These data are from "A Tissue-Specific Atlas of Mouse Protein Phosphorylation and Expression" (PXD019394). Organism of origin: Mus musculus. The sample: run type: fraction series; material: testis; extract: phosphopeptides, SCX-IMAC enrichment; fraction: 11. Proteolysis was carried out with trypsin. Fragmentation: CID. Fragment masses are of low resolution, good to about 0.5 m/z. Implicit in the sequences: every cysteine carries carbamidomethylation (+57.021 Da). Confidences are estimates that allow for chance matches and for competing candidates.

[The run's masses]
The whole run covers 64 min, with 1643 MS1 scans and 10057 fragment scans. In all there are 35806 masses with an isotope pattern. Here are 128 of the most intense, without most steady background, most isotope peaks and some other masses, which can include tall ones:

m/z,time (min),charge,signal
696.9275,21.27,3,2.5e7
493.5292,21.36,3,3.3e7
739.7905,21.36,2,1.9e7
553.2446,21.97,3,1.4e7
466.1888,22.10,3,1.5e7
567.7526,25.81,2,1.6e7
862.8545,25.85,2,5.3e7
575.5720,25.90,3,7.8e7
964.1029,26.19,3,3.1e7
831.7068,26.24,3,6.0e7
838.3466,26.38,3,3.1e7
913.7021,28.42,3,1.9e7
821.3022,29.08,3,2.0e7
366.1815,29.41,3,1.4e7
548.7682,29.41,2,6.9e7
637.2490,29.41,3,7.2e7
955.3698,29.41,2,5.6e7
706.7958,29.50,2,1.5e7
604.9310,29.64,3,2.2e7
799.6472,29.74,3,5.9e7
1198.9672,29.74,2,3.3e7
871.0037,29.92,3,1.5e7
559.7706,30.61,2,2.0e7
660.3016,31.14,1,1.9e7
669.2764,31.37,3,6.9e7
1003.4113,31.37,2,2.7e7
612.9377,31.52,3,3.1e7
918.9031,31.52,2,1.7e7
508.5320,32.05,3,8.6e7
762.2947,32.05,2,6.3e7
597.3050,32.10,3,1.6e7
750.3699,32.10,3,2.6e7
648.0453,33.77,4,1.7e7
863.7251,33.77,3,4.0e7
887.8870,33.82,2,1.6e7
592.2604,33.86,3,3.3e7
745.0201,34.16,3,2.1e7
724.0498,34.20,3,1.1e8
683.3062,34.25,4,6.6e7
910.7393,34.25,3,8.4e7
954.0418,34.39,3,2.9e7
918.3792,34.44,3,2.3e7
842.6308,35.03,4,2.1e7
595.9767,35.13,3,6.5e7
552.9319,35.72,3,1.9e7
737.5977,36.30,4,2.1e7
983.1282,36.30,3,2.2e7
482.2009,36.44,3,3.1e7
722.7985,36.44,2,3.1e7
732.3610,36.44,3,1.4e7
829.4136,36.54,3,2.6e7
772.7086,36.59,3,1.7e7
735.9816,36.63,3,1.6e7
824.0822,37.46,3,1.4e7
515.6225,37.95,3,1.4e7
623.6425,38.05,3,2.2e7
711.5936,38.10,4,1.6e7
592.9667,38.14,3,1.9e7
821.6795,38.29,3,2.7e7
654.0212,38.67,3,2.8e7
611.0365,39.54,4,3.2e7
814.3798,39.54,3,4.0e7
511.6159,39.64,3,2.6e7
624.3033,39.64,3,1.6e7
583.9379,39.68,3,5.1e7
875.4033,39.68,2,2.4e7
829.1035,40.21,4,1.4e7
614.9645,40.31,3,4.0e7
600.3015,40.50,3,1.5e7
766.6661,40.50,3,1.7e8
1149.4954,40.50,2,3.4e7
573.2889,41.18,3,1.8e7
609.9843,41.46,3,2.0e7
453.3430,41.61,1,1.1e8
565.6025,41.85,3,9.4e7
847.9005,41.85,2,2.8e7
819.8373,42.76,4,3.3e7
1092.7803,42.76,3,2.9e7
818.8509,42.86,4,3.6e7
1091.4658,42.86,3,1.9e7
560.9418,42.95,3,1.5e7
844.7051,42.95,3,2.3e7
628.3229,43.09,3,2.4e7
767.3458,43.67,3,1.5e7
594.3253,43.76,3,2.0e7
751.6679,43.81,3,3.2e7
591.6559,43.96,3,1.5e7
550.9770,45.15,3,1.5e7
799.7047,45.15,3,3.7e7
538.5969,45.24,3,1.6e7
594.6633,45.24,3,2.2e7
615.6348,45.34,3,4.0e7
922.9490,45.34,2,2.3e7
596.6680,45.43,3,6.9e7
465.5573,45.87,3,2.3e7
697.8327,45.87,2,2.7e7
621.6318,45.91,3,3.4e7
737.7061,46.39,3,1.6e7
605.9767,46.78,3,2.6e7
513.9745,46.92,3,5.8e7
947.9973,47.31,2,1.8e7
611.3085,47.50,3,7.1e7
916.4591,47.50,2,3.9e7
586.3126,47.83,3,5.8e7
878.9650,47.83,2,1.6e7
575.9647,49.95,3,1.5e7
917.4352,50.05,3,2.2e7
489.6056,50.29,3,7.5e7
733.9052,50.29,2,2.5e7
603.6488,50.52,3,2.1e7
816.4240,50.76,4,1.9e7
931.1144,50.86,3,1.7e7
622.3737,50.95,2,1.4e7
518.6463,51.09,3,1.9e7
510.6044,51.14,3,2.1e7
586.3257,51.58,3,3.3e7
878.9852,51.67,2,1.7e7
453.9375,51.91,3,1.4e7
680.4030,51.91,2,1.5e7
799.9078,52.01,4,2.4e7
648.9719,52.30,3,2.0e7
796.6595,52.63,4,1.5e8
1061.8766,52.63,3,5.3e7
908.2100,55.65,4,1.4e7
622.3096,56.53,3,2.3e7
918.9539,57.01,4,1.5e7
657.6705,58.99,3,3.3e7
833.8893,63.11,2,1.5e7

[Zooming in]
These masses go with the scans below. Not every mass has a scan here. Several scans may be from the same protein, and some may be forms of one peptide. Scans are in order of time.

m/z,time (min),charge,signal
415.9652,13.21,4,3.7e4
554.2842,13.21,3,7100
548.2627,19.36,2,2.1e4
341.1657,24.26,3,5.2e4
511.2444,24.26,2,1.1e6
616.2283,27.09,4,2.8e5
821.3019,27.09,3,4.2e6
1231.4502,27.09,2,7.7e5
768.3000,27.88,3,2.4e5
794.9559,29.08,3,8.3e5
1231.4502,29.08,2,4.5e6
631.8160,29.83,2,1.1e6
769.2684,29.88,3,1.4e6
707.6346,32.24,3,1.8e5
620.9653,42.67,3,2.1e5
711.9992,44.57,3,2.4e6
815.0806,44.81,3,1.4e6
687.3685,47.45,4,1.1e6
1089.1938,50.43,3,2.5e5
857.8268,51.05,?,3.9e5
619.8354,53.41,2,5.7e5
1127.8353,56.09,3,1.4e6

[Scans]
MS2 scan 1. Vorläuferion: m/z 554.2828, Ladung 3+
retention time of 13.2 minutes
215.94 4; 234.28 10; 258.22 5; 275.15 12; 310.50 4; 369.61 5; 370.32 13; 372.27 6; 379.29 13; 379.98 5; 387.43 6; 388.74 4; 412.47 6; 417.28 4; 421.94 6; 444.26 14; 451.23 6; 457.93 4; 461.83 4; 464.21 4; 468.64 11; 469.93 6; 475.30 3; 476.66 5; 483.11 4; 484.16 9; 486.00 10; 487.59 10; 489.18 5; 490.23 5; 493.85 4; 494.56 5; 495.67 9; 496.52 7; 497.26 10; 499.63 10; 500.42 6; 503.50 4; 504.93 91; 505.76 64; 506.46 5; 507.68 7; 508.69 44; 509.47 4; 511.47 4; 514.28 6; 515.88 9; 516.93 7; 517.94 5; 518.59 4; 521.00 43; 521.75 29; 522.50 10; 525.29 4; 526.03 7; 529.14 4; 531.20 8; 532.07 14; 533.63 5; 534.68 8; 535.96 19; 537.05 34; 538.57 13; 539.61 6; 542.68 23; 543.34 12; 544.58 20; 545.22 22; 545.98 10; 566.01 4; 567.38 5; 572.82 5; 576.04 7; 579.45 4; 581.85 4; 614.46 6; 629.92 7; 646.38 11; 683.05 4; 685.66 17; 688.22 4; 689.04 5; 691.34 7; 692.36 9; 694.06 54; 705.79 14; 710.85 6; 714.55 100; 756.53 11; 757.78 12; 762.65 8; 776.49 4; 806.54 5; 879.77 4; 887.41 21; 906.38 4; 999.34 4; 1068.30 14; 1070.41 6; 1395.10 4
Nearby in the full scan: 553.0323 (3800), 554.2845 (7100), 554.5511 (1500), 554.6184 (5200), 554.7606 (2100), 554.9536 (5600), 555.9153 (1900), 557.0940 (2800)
Possible sequences:
1. HHKDKQPVDAAAESK - 0.99
Interpreted peaks: y2 at 234.28; y5 at 504.93; y7 at 691.34; y9 at 887.41; y9^2+ at 444.26; y12^2+ at 629.92; y13^2+ at 694.06; y14^2+ at 762.65; b2 at 275.15; b5 at 646.38; b8^2+ at 486.00; b9^2+ at 543.34; b11^2+ at 614.46; b13^2+ at 714.55; b14^2+ at 757.78; b6-18 at 756.53; y10^2+ or y14^3+ at 508.69

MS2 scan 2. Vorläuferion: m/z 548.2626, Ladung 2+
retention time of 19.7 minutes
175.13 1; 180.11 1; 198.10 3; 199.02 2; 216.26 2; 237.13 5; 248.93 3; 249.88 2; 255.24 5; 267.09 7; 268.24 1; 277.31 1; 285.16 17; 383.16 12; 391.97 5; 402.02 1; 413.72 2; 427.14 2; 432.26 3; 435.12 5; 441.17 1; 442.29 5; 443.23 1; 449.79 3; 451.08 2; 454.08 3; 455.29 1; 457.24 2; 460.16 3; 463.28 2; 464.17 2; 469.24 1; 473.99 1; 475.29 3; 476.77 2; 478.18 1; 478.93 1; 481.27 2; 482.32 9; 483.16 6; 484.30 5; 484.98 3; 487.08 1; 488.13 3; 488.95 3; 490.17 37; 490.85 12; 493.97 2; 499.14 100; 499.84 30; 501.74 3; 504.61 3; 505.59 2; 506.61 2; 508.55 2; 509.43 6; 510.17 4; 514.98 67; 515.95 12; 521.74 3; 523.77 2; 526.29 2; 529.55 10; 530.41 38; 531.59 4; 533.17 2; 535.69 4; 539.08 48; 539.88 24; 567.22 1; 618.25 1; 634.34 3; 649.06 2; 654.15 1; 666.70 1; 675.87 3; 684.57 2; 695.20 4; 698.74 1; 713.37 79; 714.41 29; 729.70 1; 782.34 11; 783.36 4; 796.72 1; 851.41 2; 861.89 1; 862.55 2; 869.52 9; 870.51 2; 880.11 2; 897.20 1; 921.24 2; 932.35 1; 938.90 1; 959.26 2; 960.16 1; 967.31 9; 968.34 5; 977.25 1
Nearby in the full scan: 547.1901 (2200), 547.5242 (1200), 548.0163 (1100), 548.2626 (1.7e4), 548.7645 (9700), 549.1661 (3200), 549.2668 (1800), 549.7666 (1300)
Possible sequences:
1. KSS(ph)PSSPAVR - 0.65
Interpreted peaks: y4 at 442.29; y5 at 529.55; y7 at 713.37; y9 at 967.31; b2 at 216.26; b3 at 383.16; y8-98 at 782.34; y9-98 at 869.52; b2-18 at 198.10; b3-98 at 285.16; b4-17 at 463.28; b5-98 at 469.24; precursor-98^2+ at 499.14; precursor-18^2+ at 539.08; y4 isotope at 443.23; y7 isotope at 714.41; y8-98 isotope at 783.36; y9-98 isotope at 870.51; y9 isotope at 968.34

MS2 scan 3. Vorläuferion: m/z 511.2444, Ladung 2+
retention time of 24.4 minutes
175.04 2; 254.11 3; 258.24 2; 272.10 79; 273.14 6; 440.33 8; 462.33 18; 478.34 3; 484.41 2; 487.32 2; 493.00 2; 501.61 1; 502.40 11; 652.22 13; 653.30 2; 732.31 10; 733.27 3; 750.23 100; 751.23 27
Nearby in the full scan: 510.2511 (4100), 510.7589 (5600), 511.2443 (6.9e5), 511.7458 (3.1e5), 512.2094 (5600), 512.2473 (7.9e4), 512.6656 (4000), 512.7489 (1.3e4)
Possible sequences:
1. RTLS(ph)PDPR - 0.98
Interpreted peaks: y1 at 175.04; y2 at 272.10; b2 at 258.24; b6 at 750.23; y2-18 at 254.11; b4-98 at 440.33; b6-98 at 652.22; b6-18 at 732.31; precursor-98^2+ at 462.33; precursor-18^2+ at 502.40; b6-98 isotope at 653.30; b6 isotope at 751.23

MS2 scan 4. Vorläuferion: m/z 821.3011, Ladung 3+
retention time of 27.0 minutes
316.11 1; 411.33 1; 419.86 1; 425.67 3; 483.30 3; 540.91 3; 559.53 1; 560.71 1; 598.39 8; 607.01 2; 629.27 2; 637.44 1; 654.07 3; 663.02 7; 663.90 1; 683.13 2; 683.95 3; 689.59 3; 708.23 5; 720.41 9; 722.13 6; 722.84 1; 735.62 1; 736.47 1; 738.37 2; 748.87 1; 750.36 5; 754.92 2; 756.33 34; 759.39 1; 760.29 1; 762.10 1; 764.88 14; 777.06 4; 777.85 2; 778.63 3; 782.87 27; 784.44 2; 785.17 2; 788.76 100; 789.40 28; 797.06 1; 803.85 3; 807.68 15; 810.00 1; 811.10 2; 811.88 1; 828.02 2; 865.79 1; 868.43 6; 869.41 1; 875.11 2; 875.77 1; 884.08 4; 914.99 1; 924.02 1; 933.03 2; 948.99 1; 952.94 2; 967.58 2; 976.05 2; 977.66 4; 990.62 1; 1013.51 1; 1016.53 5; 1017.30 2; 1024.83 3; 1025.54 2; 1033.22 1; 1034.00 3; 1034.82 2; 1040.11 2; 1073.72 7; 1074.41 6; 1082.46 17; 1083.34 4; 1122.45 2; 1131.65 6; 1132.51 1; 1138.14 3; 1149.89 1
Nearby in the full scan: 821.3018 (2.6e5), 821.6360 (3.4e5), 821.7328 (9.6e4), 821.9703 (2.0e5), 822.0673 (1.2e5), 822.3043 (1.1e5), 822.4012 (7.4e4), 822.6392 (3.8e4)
Possible sequences:
1. SLDS(ph)DES(ph)EDEDDDYQQKRK - 0.98
Interpreted peaks: y8^2+ at 540.91; y10^2+ at 663.02; y11^2+ at 720.41; y13^2+ at 868.43; y17^2+ at 1131.65; b9 at 1138.14; b16^2+ at 1016.53; y14-98^2+ at 884.08; y16-98^2+ at 1024.83; y17-98^2+ at 1082.46; b6-98 at 629.27; precursor-98^3+ at 788.76

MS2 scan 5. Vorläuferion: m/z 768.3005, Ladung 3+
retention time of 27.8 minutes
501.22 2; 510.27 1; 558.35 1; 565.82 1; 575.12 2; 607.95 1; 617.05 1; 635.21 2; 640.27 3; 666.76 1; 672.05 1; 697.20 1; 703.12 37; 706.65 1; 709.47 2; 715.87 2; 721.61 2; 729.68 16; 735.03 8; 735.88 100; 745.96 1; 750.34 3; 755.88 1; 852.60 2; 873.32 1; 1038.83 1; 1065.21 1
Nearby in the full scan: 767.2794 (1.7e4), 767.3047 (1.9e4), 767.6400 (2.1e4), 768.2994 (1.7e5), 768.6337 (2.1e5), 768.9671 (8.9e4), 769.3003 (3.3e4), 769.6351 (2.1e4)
Possible sequences:
1. ARIYS(ph)SDSDEGS(ph)EEDKAQR - 0.35
2. ARIYSS(ph)DSDEGS(ph)EEDKAQR - 0.15
3. ARIY(ph)SSDSDEGS(ph)EEDKAQR - 0.15
4. ARIYS(ph)SDS(ph)DEGSEEDKAQR - 0.10
The site of the modification is ambiguous.
Interpreted peaks for the leading candidate: precursor-98^3+ at 735.88

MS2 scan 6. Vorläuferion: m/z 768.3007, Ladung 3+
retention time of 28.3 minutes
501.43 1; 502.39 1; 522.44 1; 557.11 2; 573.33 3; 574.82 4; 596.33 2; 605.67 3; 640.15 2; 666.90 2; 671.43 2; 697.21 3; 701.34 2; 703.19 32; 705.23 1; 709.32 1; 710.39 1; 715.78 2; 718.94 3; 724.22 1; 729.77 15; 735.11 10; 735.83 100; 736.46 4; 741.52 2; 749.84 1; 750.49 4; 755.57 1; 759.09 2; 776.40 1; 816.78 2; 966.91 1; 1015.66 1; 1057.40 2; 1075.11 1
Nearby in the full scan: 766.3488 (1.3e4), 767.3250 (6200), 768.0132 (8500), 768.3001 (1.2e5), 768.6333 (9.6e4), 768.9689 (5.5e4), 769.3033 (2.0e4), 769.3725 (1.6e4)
Possible sequences:
1. ARIYS(ph)SDS(ph)DEGSEEDKAQR - 0.45
2. ARIYS(ph)SDSDEGS(ph)EEDKAQR - 0.15
3. ARIY(ph)SSDS(ph)DEGSEEDKAQR - 0.10
4. ARIYSS(ph)DS(ph)DEGSEEDKAQR - 0.10
The site of the modification is ambiguous.
Interpreted peaks for the leading candidate: y10^2+ at 574.82; y12^2+ at 715.78; b5-98 at 573.33; b9-98 at 1057.40; precursor-98^3+ at 735.83

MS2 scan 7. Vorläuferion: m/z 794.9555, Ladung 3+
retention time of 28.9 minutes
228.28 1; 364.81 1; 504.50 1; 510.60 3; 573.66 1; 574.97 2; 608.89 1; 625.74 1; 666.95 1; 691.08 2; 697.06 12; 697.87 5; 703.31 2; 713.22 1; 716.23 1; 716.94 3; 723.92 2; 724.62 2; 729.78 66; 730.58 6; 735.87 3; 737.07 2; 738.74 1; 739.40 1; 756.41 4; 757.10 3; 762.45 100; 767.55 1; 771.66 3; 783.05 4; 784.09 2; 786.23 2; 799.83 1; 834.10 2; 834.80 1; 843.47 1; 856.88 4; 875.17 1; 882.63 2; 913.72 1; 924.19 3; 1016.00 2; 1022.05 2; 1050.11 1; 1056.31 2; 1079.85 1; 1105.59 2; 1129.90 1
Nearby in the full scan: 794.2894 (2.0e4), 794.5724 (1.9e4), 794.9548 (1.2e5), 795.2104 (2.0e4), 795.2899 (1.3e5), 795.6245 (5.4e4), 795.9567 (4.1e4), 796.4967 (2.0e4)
Possible sequences:
1. ARIYS(ph)S(ph)DS(ph)DEGSEEDKAQR - 0.65
2. ARIYS(ph)S(ph)DSDEGS(ph)EEDKAQR - 0.15
The site of the modification is ambiguous.
Interpreted peaks for the leading candidate: y10^2+ at 574.97; y14^2+ at 856.88; y13-98^2+ at 724.62; b18-98^2+ at 1056.31; precursor-98^3+ at 762.45

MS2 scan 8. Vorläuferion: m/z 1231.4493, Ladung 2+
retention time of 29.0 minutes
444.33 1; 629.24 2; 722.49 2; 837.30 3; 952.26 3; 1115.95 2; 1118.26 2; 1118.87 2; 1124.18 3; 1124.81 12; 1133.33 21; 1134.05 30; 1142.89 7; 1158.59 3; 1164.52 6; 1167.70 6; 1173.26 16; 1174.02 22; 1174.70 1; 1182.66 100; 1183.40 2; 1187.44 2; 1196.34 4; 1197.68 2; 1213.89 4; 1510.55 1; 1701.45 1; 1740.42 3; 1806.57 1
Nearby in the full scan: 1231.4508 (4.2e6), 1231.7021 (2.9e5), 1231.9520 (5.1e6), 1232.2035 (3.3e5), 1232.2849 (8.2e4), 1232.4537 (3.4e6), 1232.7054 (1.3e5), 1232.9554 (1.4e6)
Possible sequences:
1. KSLDS(ph)DES(ph)EDEDDDYQQKR - 0.75
2. KS(ph)LDSDES(ph)EDEDDDYQQKR - 0.05
3. KS(ph)LDS(ph)DESEDEDDDYQQKR - 0.05
The site of the modification is ambiguous.
Interpreted peaks for the leading candidate: y5 at 722.49; y9 at 1196.34; y17^2+ at 1124.18; y18^2+ at 1167.70; b14 at 1740.42; y18-98^2+ at 1118.26; y18-18^2+ at 1158.59; b9-18 at 1133.33; b9-17 at 1134.05; precursor-98^2+ at 1182.66

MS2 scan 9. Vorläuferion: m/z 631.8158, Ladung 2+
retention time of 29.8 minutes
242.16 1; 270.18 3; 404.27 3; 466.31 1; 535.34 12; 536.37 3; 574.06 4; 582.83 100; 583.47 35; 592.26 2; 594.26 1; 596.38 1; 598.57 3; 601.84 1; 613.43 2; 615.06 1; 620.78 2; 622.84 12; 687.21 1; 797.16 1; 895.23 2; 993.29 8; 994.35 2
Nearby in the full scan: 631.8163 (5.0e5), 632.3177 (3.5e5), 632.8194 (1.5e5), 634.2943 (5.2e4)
Possible sequences:
1. RIPVS(ph)PEQTR - 0.75
Interpreted peaks: y3 at 404.27; y8 at 993.29; b2 at 270.18; y5-17 at 613.43; b5-98 at 535.34; precursor-98^2+ at 582.83; precursor-18^2+ at 622.84; b5-98 isotope at 536.37; y8 isotope at 994.35

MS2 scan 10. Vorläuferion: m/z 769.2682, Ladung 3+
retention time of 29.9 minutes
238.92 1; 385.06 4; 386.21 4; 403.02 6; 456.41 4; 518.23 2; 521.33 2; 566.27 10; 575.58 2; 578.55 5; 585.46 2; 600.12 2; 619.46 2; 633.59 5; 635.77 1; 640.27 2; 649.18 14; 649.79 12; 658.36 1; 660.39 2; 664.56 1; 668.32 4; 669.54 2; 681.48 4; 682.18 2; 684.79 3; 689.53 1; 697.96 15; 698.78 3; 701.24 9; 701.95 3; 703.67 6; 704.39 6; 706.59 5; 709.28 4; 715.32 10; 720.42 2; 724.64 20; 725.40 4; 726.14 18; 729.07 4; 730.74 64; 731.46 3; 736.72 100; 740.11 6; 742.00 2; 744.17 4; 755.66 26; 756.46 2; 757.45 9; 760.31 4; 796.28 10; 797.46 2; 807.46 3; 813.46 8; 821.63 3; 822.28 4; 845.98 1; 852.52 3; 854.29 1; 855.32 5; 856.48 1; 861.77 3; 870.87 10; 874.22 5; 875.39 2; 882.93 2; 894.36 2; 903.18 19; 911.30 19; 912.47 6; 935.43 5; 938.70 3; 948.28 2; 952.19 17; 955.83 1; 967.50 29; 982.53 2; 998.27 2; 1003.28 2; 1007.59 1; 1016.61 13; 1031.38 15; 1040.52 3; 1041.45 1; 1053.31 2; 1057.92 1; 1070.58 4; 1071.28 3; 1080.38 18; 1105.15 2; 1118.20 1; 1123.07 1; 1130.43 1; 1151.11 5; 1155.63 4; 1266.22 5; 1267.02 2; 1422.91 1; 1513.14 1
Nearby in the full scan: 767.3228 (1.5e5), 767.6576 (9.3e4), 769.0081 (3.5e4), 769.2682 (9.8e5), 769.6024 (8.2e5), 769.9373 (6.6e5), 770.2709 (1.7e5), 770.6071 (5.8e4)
Possible sequences:
1. KSLDS(ph)DES(ph)EDEDDDYQQK - 0.50
2. KS(ph)LDSDES(ph)EDEDDDYQQK - 0.45
The site of the modification is ambiguous.
Interpreted peaks for the leading candidate: y3 at 403.02; y4 at 566.27; y6 at 796.28; y7 at 911.30; b7 at 855.32; b10 at 1266.22; b11^2+ at 697.96; b12^2+ at 755.66; b14^2+ at 870.87; b15^2+ at 952.19; b16^2+ at 1016.61; y3-17 at 386.21; y7-17 at 894.36; b6-17 at 709.28; b9-98 at 1053.31; b11-98^2+ at 649.18; b12-98^2+ at 706.59; b14-98^2+ at 821.63; b14-18^2+ at 861.77; b15-98^2+ at 903.18; b16-98^2+ at 967.50; b17-98^2+ at 1031.38; b17-18^2+ at 1071.28; b6 or y11^2+ at 726.14; b17^2+ or y17-18^2+ at 1080.38; precursor-98^3+ at 736.72; y6 isotope at 797.46; b7 isotope at 856.48; y7 isotope at 912.47

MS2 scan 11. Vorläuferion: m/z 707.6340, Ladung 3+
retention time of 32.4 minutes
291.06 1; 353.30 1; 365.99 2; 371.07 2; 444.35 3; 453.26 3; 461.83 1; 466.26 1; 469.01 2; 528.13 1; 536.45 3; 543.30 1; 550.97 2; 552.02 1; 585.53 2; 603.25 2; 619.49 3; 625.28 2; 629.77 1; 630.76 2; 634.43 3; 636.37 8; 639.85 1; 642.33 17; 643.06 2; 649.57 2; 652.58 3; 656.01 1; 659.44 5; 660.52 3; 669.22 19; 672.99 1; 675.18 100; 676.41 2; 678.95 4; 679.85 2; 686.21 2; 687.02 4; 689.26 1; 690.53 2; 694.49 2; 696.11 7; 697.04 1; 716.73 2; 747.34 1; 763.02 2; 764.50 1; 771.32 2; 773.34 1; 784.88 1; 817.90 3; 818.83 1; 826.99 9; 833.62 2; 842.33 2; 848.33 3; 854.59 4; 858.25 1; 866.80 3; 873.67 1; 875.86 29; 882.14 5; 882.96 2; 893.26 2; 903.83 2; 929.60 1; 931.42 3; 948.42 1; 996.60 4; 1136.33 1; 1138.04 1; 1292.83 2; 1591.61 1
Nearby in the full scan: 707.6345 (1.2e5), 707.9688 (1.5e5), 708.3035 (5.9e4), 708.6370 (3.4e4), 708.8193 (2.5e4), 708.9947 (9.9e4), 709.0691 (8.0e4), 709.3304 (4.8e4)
Possible sequences:
1. KLEPISGES(ph)DS(ph)SADDVRR - 0.65
2. KLEPISGES(ph)DSS(ph)ADDVRR - 0.25
3. KLEPIS(ph)GESDS(ph)SADDVRR - 0.05
The site of the modification is ambiguous.
Interpreted peaks for the leading candidate: y10^2+ at 634.43; y15^2+ at 875.86; b8 at 854.59; b11^2+ at 652.58; b12^2+ at 696.11; y5-18 at 642.33; y8-98^2+ at 444.35; y15-98^2+ at 826.99; y16-18^2+ at 931.42; b12-18^2+ at 687.02; precursor-98^3+ at 675.18

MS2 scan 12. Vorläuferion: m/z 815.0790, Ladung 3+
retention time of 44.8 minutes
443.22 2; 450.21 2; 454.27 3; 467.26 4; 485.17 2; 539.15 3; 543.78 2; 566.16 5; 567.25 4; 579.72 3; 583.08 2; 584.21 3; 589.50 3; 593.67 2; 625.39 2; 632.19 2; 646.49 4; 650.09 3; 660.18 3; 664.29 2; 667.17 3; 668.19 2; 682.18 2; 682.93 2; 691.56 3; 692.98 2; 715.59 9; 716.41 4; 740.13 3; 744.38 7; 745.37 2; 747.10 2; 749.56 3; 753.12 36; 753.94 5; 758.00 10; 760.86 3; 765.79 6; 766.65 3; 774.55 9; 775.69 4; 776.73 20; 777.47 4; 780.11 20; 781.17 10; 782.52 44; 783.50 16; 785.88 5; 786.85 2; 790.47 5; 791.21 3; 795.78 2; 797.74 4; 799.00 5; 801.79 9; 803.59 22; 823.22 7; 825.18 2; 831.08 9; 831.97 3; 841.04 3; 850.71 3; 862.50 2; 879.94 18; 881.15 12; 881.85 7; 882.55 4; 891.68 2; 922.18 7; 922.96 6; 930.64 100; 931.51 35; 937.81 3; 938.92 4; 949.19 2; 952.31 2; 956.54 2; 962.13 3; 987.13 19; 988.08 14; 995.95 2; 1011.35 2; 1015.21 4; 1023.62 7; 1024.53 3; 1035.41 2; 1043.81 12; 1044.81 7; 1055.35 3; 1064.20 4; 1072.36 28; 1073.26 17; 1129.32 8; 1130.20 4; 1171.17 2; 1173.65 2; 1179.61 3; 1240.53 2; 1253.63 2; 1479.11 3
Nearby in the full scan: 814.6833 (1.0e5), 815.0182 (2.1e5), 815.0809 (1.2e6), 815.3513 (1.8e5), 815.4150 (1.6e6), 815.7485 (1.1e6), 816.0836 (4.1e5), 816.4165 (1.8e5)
Possible sequences:
1. VSIGNITLSPAVSRHS(ph)PVQMNR - 0.75
2. VSIGNITLSPAVS(ph)RHSPVQMNR - 0.15
3. VSIGNITLS(ph)PAVSRHSPVQMNR - 0.05
The site of the modification is ambiguous.
Interpreted peaks for the leading candidate: y6 at 744.38; y13^2+ at 780.11; y15^2+ at 879.94; y16^2+ at 930.64; y17^2+ at 987.13; y18^2+ at 1043.81; y19^2+ at 1072.36; y19^3+ at 715.59; y20^3+ at 753.12; b6 at 584.21; y14-98^2+ at 774.55; y15-98^2+ at 831.08; y19-98^2+ at 1023.62; b5-17 at 454.27; b15-18^2+ at 758.00; b16-98^2+ at 801.79; precursor-98^3+ at 782.52; y6 isotope at 745.37

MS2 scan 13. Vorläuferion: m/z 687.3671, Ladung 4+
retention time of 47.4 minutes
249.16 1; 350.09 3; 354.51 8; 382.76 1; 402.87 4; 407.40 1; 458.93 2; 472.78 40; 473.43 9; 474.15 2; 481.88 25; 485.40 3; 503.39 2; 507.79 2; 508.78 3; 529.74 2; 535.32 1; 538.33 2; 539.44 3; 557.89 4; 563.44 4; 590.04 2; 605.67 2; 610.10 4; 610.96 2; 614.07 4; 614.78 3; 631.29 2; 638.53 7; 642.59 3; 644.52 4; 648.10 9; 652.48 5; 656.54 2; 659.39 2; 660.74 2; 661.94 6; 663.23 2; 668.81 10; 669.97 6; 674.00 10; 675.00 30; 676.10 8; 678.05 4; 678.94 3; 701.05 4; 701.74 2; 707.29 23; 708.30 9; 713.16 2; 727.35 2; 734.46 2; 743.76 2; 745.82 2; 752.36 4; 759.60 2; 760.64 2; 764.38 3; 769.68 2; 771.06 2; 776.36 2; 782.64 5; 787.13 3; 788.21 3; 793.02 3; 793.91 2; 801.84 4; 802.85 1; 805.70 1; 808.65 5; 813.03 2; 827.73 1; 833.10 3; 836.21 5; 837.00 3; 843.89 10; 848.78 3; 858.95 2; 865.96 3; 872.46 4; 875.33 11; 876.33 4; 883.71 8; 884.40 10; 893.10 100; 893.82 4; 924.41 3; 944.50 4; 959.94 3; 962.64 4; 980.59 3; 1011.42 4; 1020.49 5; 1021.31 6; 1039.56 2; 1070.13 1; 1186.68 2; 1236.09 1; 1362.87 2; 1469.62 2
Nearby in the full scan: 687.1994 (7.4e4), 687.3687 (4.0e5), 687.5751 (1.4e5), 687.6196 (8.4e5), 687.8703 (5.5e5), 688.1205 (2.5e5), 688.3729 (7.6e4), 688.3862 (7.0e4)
Possible sequences:
1. SKS(ph)PPKVPIVIQDDSLPTGPPPQIR - 0.70
2. S(ph)KSPPKVPIVIQDDSLPTGPPPQIR - 0.25
The site of the modification is ambiguous.
Interpreted peaks for the leading candidate: y6 at 707.29; y6^2+ at 354.51; y7 at 764.38; y9 at 962.64; y9^2+ at 481.88; b12^2+ at 678.05; b14^2+ at 793.02; b16^2+ at 893.10; y9-18 at 944.50; b12-18^2+ at 668.81; b16-98^2+ at 843.89; b19-98^3+ at 648.10; b19-18^3+ at 675.00; b8-17 or b16-18^2+ at 884.40; y6 isotope at 708.30

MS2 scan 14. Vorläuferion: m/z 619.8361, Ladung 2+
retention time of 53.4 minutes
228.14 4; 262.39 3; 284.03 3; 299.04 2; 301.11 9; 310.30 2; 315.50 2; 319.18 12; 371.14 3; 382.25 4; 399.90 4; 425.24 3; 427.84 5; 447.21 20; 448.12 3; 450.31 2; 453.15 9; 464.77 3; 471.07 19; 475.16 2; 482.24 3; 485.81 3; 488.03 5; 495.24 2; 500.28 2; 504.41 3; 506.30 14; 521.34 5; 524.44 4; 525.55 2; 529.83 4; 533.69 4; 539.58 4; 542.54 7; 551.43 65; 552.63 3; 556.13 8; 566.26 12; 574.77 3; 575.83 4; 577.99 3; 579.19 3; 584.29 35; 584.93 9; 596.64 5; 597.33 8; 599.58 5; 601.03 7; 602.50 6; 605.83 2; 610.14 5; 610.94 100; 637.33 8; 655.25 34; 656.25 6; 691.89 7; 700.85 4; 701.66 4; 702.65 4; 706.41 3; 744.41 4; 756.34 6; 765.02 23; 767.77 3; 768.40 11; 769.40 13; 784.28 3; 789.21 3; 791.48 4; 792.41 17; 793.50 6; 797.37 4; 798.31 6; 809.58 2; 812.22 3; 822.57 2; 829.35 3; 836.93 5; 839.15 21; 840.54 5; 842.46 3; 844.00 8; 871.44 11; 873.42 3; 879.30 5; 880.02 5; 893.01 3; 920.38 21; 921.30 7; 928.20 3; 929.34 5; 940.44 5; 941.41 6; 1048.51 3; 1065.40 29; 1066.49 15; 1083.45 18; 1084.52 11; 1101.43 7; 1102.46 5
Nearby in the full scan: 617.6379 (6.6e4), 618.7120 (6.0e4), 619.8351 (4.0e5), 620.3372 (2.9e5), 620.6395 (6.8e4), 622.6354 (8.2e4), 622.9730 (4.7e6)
Possible sequences:
1. AGVATALAHKYH - 0.99
Interpreted peaks: y2 at 319.18; y3 at 447.21; y6 at 768.40; y7 at 839.15; y8 at 940.44; y9^2+ at 506.30; b3 at 228.14; b4 at 299.04; b6 at 471.07; b9 at 792.41; b10 at 920.38; b11 at 1083.45; y2-18 at 301.11; b6-18 at 453.15; b11-18 at 1065.40; b7-18 or y4-18 at 566.26; y4 or b7 at 584.29; y5 or b8 at 655.25; precursor-18^2+ at 610.94; y3 isotope at 448.12; b9 isotope at 793.50; b10 isotope at 921.30; b11 isotope at 1084.52

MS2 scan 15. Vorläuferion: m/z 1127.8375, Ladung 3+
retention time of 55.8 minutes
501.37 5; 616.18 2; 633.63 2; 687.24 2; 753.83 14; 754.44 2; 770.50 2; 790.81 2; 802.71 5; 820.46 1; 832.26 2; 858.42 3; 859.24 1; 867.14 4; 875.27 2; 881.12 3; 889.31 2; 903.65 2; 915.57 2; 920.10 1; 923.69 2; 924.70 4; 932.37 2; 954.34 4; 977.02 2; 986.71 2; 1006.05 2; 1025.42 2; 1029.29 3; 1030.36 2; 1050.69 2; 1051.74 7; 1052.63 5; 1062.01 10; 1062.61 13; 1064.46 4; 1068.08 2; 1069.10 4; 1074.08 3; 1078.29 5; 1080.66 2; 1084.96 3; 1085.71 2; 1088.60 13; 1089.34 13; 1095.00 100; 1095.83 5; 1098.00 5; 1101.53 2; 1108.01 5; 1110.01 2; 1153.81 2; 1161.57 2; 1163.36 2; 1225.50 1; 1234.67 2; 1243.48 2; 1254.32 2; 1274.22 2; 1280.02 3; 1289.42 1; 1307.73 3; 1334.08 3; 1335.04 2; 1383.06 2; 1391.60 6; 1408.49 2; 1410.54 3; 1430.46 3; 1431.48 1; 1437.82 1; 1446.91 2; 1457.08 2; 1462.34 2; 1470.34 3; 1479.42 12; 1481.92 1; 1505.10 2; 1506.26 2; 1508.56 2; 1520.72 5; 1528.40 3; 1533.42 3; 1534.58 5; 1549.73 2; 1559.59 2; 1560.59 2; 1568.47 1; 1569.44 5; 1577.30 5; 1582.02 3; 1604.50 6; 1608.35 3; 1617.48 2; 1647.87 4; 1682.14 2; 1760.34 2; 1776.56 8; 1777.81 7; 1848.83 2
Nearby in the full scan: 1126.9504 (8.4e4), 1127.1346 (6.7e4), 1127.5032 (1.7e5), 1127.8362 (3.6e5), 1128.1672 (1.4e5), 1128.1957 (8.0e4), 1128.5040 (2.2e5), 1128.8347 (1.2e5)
Possible sequences:
1. KVPVPEGLDLDAWINEPPS(ph)DS(ph)ESEDEKPK at M+1 - 0.75
2. KVPVPEGLDLDAWINEPPS(ph)DSES(ph)EDEKPK at M+1 - 0.20
The site of the modification is ambiguous.
Interpreted peaks for the leading candidate: y4 at 501.37; y11 at 1410.54; y13 at 1604.50; y17^2+ at 1074.08; y25^2+ at 1479.42; y27^2+ at 1577.30; b15 at 1647.87; b24^2+ at 1383.06; y13-98^2+ at 753.83; y15-98^2+ at 875.27; b20-98^2+ at 1078.29; b24-98^2+ at 1334.08; b25-98^2+ at 1391.60; precursor-98^3+ at 1095.00

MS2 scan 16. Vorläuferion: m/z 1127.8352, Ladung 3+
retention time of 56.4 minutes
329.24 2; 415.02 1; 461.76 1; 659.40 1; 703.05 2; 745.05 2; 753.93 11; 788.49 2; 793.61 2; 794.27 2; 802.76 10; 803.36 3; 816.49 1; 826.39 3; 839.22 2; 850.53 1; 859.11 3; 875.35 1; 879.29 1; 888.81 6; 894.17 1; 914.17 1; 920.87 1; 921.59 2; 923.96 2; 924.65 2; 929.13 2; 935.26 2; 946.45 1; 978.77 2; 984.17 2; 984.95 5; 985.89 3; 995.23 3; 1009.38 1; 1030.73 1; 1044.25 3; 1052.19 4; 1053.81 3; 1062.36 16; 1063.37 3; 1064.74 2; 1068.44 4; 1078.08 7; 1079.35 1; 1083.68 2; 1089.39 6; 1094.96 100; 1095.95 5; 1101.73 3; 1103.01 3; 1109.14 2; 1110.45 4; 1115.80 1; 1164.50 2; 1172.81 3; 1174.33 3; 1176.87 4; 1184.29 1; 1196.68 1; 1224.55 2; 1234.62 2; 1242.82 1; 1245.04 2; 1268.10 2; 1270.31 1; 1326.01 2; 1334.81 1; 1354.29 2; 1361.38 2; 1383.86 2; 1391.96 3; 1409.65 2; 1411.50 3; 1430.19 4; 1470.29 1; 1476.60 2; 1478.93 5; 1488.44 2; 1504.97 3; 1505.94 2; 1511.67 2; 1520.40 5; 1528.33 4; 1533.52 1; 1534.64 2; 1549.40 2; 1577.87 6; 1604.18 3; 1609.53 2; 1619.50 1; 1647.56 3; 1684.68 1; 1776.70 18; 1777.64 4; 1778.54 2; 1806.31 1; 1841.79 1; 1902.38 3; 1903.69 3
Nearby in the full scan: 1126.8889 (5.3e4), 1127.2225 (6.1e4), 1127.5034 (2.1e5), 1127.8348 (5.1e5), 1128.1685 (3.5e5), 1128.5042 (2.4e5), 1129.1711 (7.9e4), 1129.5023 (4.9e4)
Possible sequences:
1. KVPVPEGLDLDAWINEPPSDS(ph)ES(ph)EDEKPK at M+1 - 0.40
2. KVPVPEGLDLDAWINEPPS(ph)DSES(ph)EDEKPK at M+1 - 0.40
3. KVPVPEGLDLDAWINEPPS(ph)DS(ph)ESEDEKPK at M+1 - 0.20
The site of the modification is ambiguous.
Interpreted peaks for the leading candidate: y13^2+ at 802.76; b16 at 1776.70; b16^2+ at 888.81; y9-98 at 1110.45; y13-98^2+ at 753.93; y25-98^2+ at 1430.19; y27-98^2+ at 1528.33; b20-18^2+ at 1078.08; b25-98^2+ at 1391.96; b27-98^2+ at 1520.40; precursor-98^3+ at 1094.96; b16 isotope at 1777.64

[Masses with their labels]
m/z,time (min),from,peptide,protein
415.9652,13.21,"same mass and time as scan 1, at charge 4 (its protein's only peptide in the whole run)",HHKDKQPVDAAAESK,Zfp217 (rests on one peptide)
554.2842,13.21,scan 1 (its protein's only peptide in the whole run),HHKDKQPVDAAAESK,Zfp217 (rests on one peptide)
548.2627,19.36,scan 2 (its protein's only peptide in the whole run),KSS(ph)PSSPAVR (uncertain),"Trappc14, if the peptide is right (rests on one peptide)"
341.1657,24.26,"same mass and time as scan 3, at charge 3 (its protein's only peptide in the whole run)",RTLS(ph)PDPR,Parn (rests on one peptide)
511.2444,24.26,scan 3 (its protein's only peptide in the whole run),RTLS(ph)PDPR,Parn (rests on one peptide)
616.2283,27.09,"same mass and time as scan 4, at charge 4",SLDS(ph)DES(ph)EDEDDDYQQKRK,Pdap1
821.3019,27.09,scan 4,SLDS(ph)DES(ph)EDEDDDYQQKRK,Pdap1
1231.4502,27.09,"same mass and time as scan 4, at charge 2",SLDS(ph)DES(ph)EDEDDDYQQKRK,Pdap1
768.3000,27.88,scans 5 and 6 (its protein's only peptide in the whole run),ARIYS(ph)SDS(ph)DEGSEEDKAQR (only a guess),"Leo1, if the peptide is right (rests on one peptide)"
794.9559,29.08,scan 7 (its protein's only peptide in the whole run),ARIYS(ph)S(ph)DS(ph)DEGSEEDKAQR (site uncertain),Leo1 (rests on one peptide)
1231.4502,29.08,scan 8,KSLDS(ph)DES(ph)EDEDDDYQQKR (site uncertain),Pdap1
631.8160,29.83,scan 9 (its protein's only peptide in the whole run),RIPVS(ph)PEQTR (uncertain),"Actr8, if the peptide is right (rests on one peptide)"
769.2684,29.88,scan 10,KSLDS(ph)DES(ph)EDEDDDYQQK (site uncertain),Pdap1
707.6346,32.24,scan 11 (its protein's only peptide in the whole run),KLEPISGES(ph)DS(ph)SADDVRR (site uncertain),Cenpu (rests on one peptide)
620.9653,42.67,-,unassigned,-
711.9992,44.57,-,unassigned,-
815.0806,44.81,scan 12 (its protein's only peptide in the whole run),VSIGNITLSPAVSRHS(ph)PVQMNR (site uncertain),Fcho2 (rests on one peptide)
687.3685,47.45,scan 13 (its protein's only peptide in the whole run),SKS(ph)PPKVPIVIQDDSLPTGPPPQIR (site uncertain),Szrd1 (rests on one peptide)
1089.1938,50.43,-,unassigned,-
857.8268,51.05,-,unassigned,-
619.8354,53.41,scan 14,AGVATALAHKYH,Hbb-b1 (or a close relative)
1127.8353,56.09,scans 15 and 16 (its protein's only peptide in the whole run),KVPVPEGLDLDAWINEPPS(ph)DS(ph)ESEDEKPK at M+1 (site uncertain),Ap3d1 (rests on one peptide)

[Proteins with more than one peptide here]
- Scans 4, 8 and 10: 3 peptides of 28 kDa heat- and acid-stable phosphoprotein (Pdap1, Q3UHX2). These scans cover residues 56-75 of its 181 residues.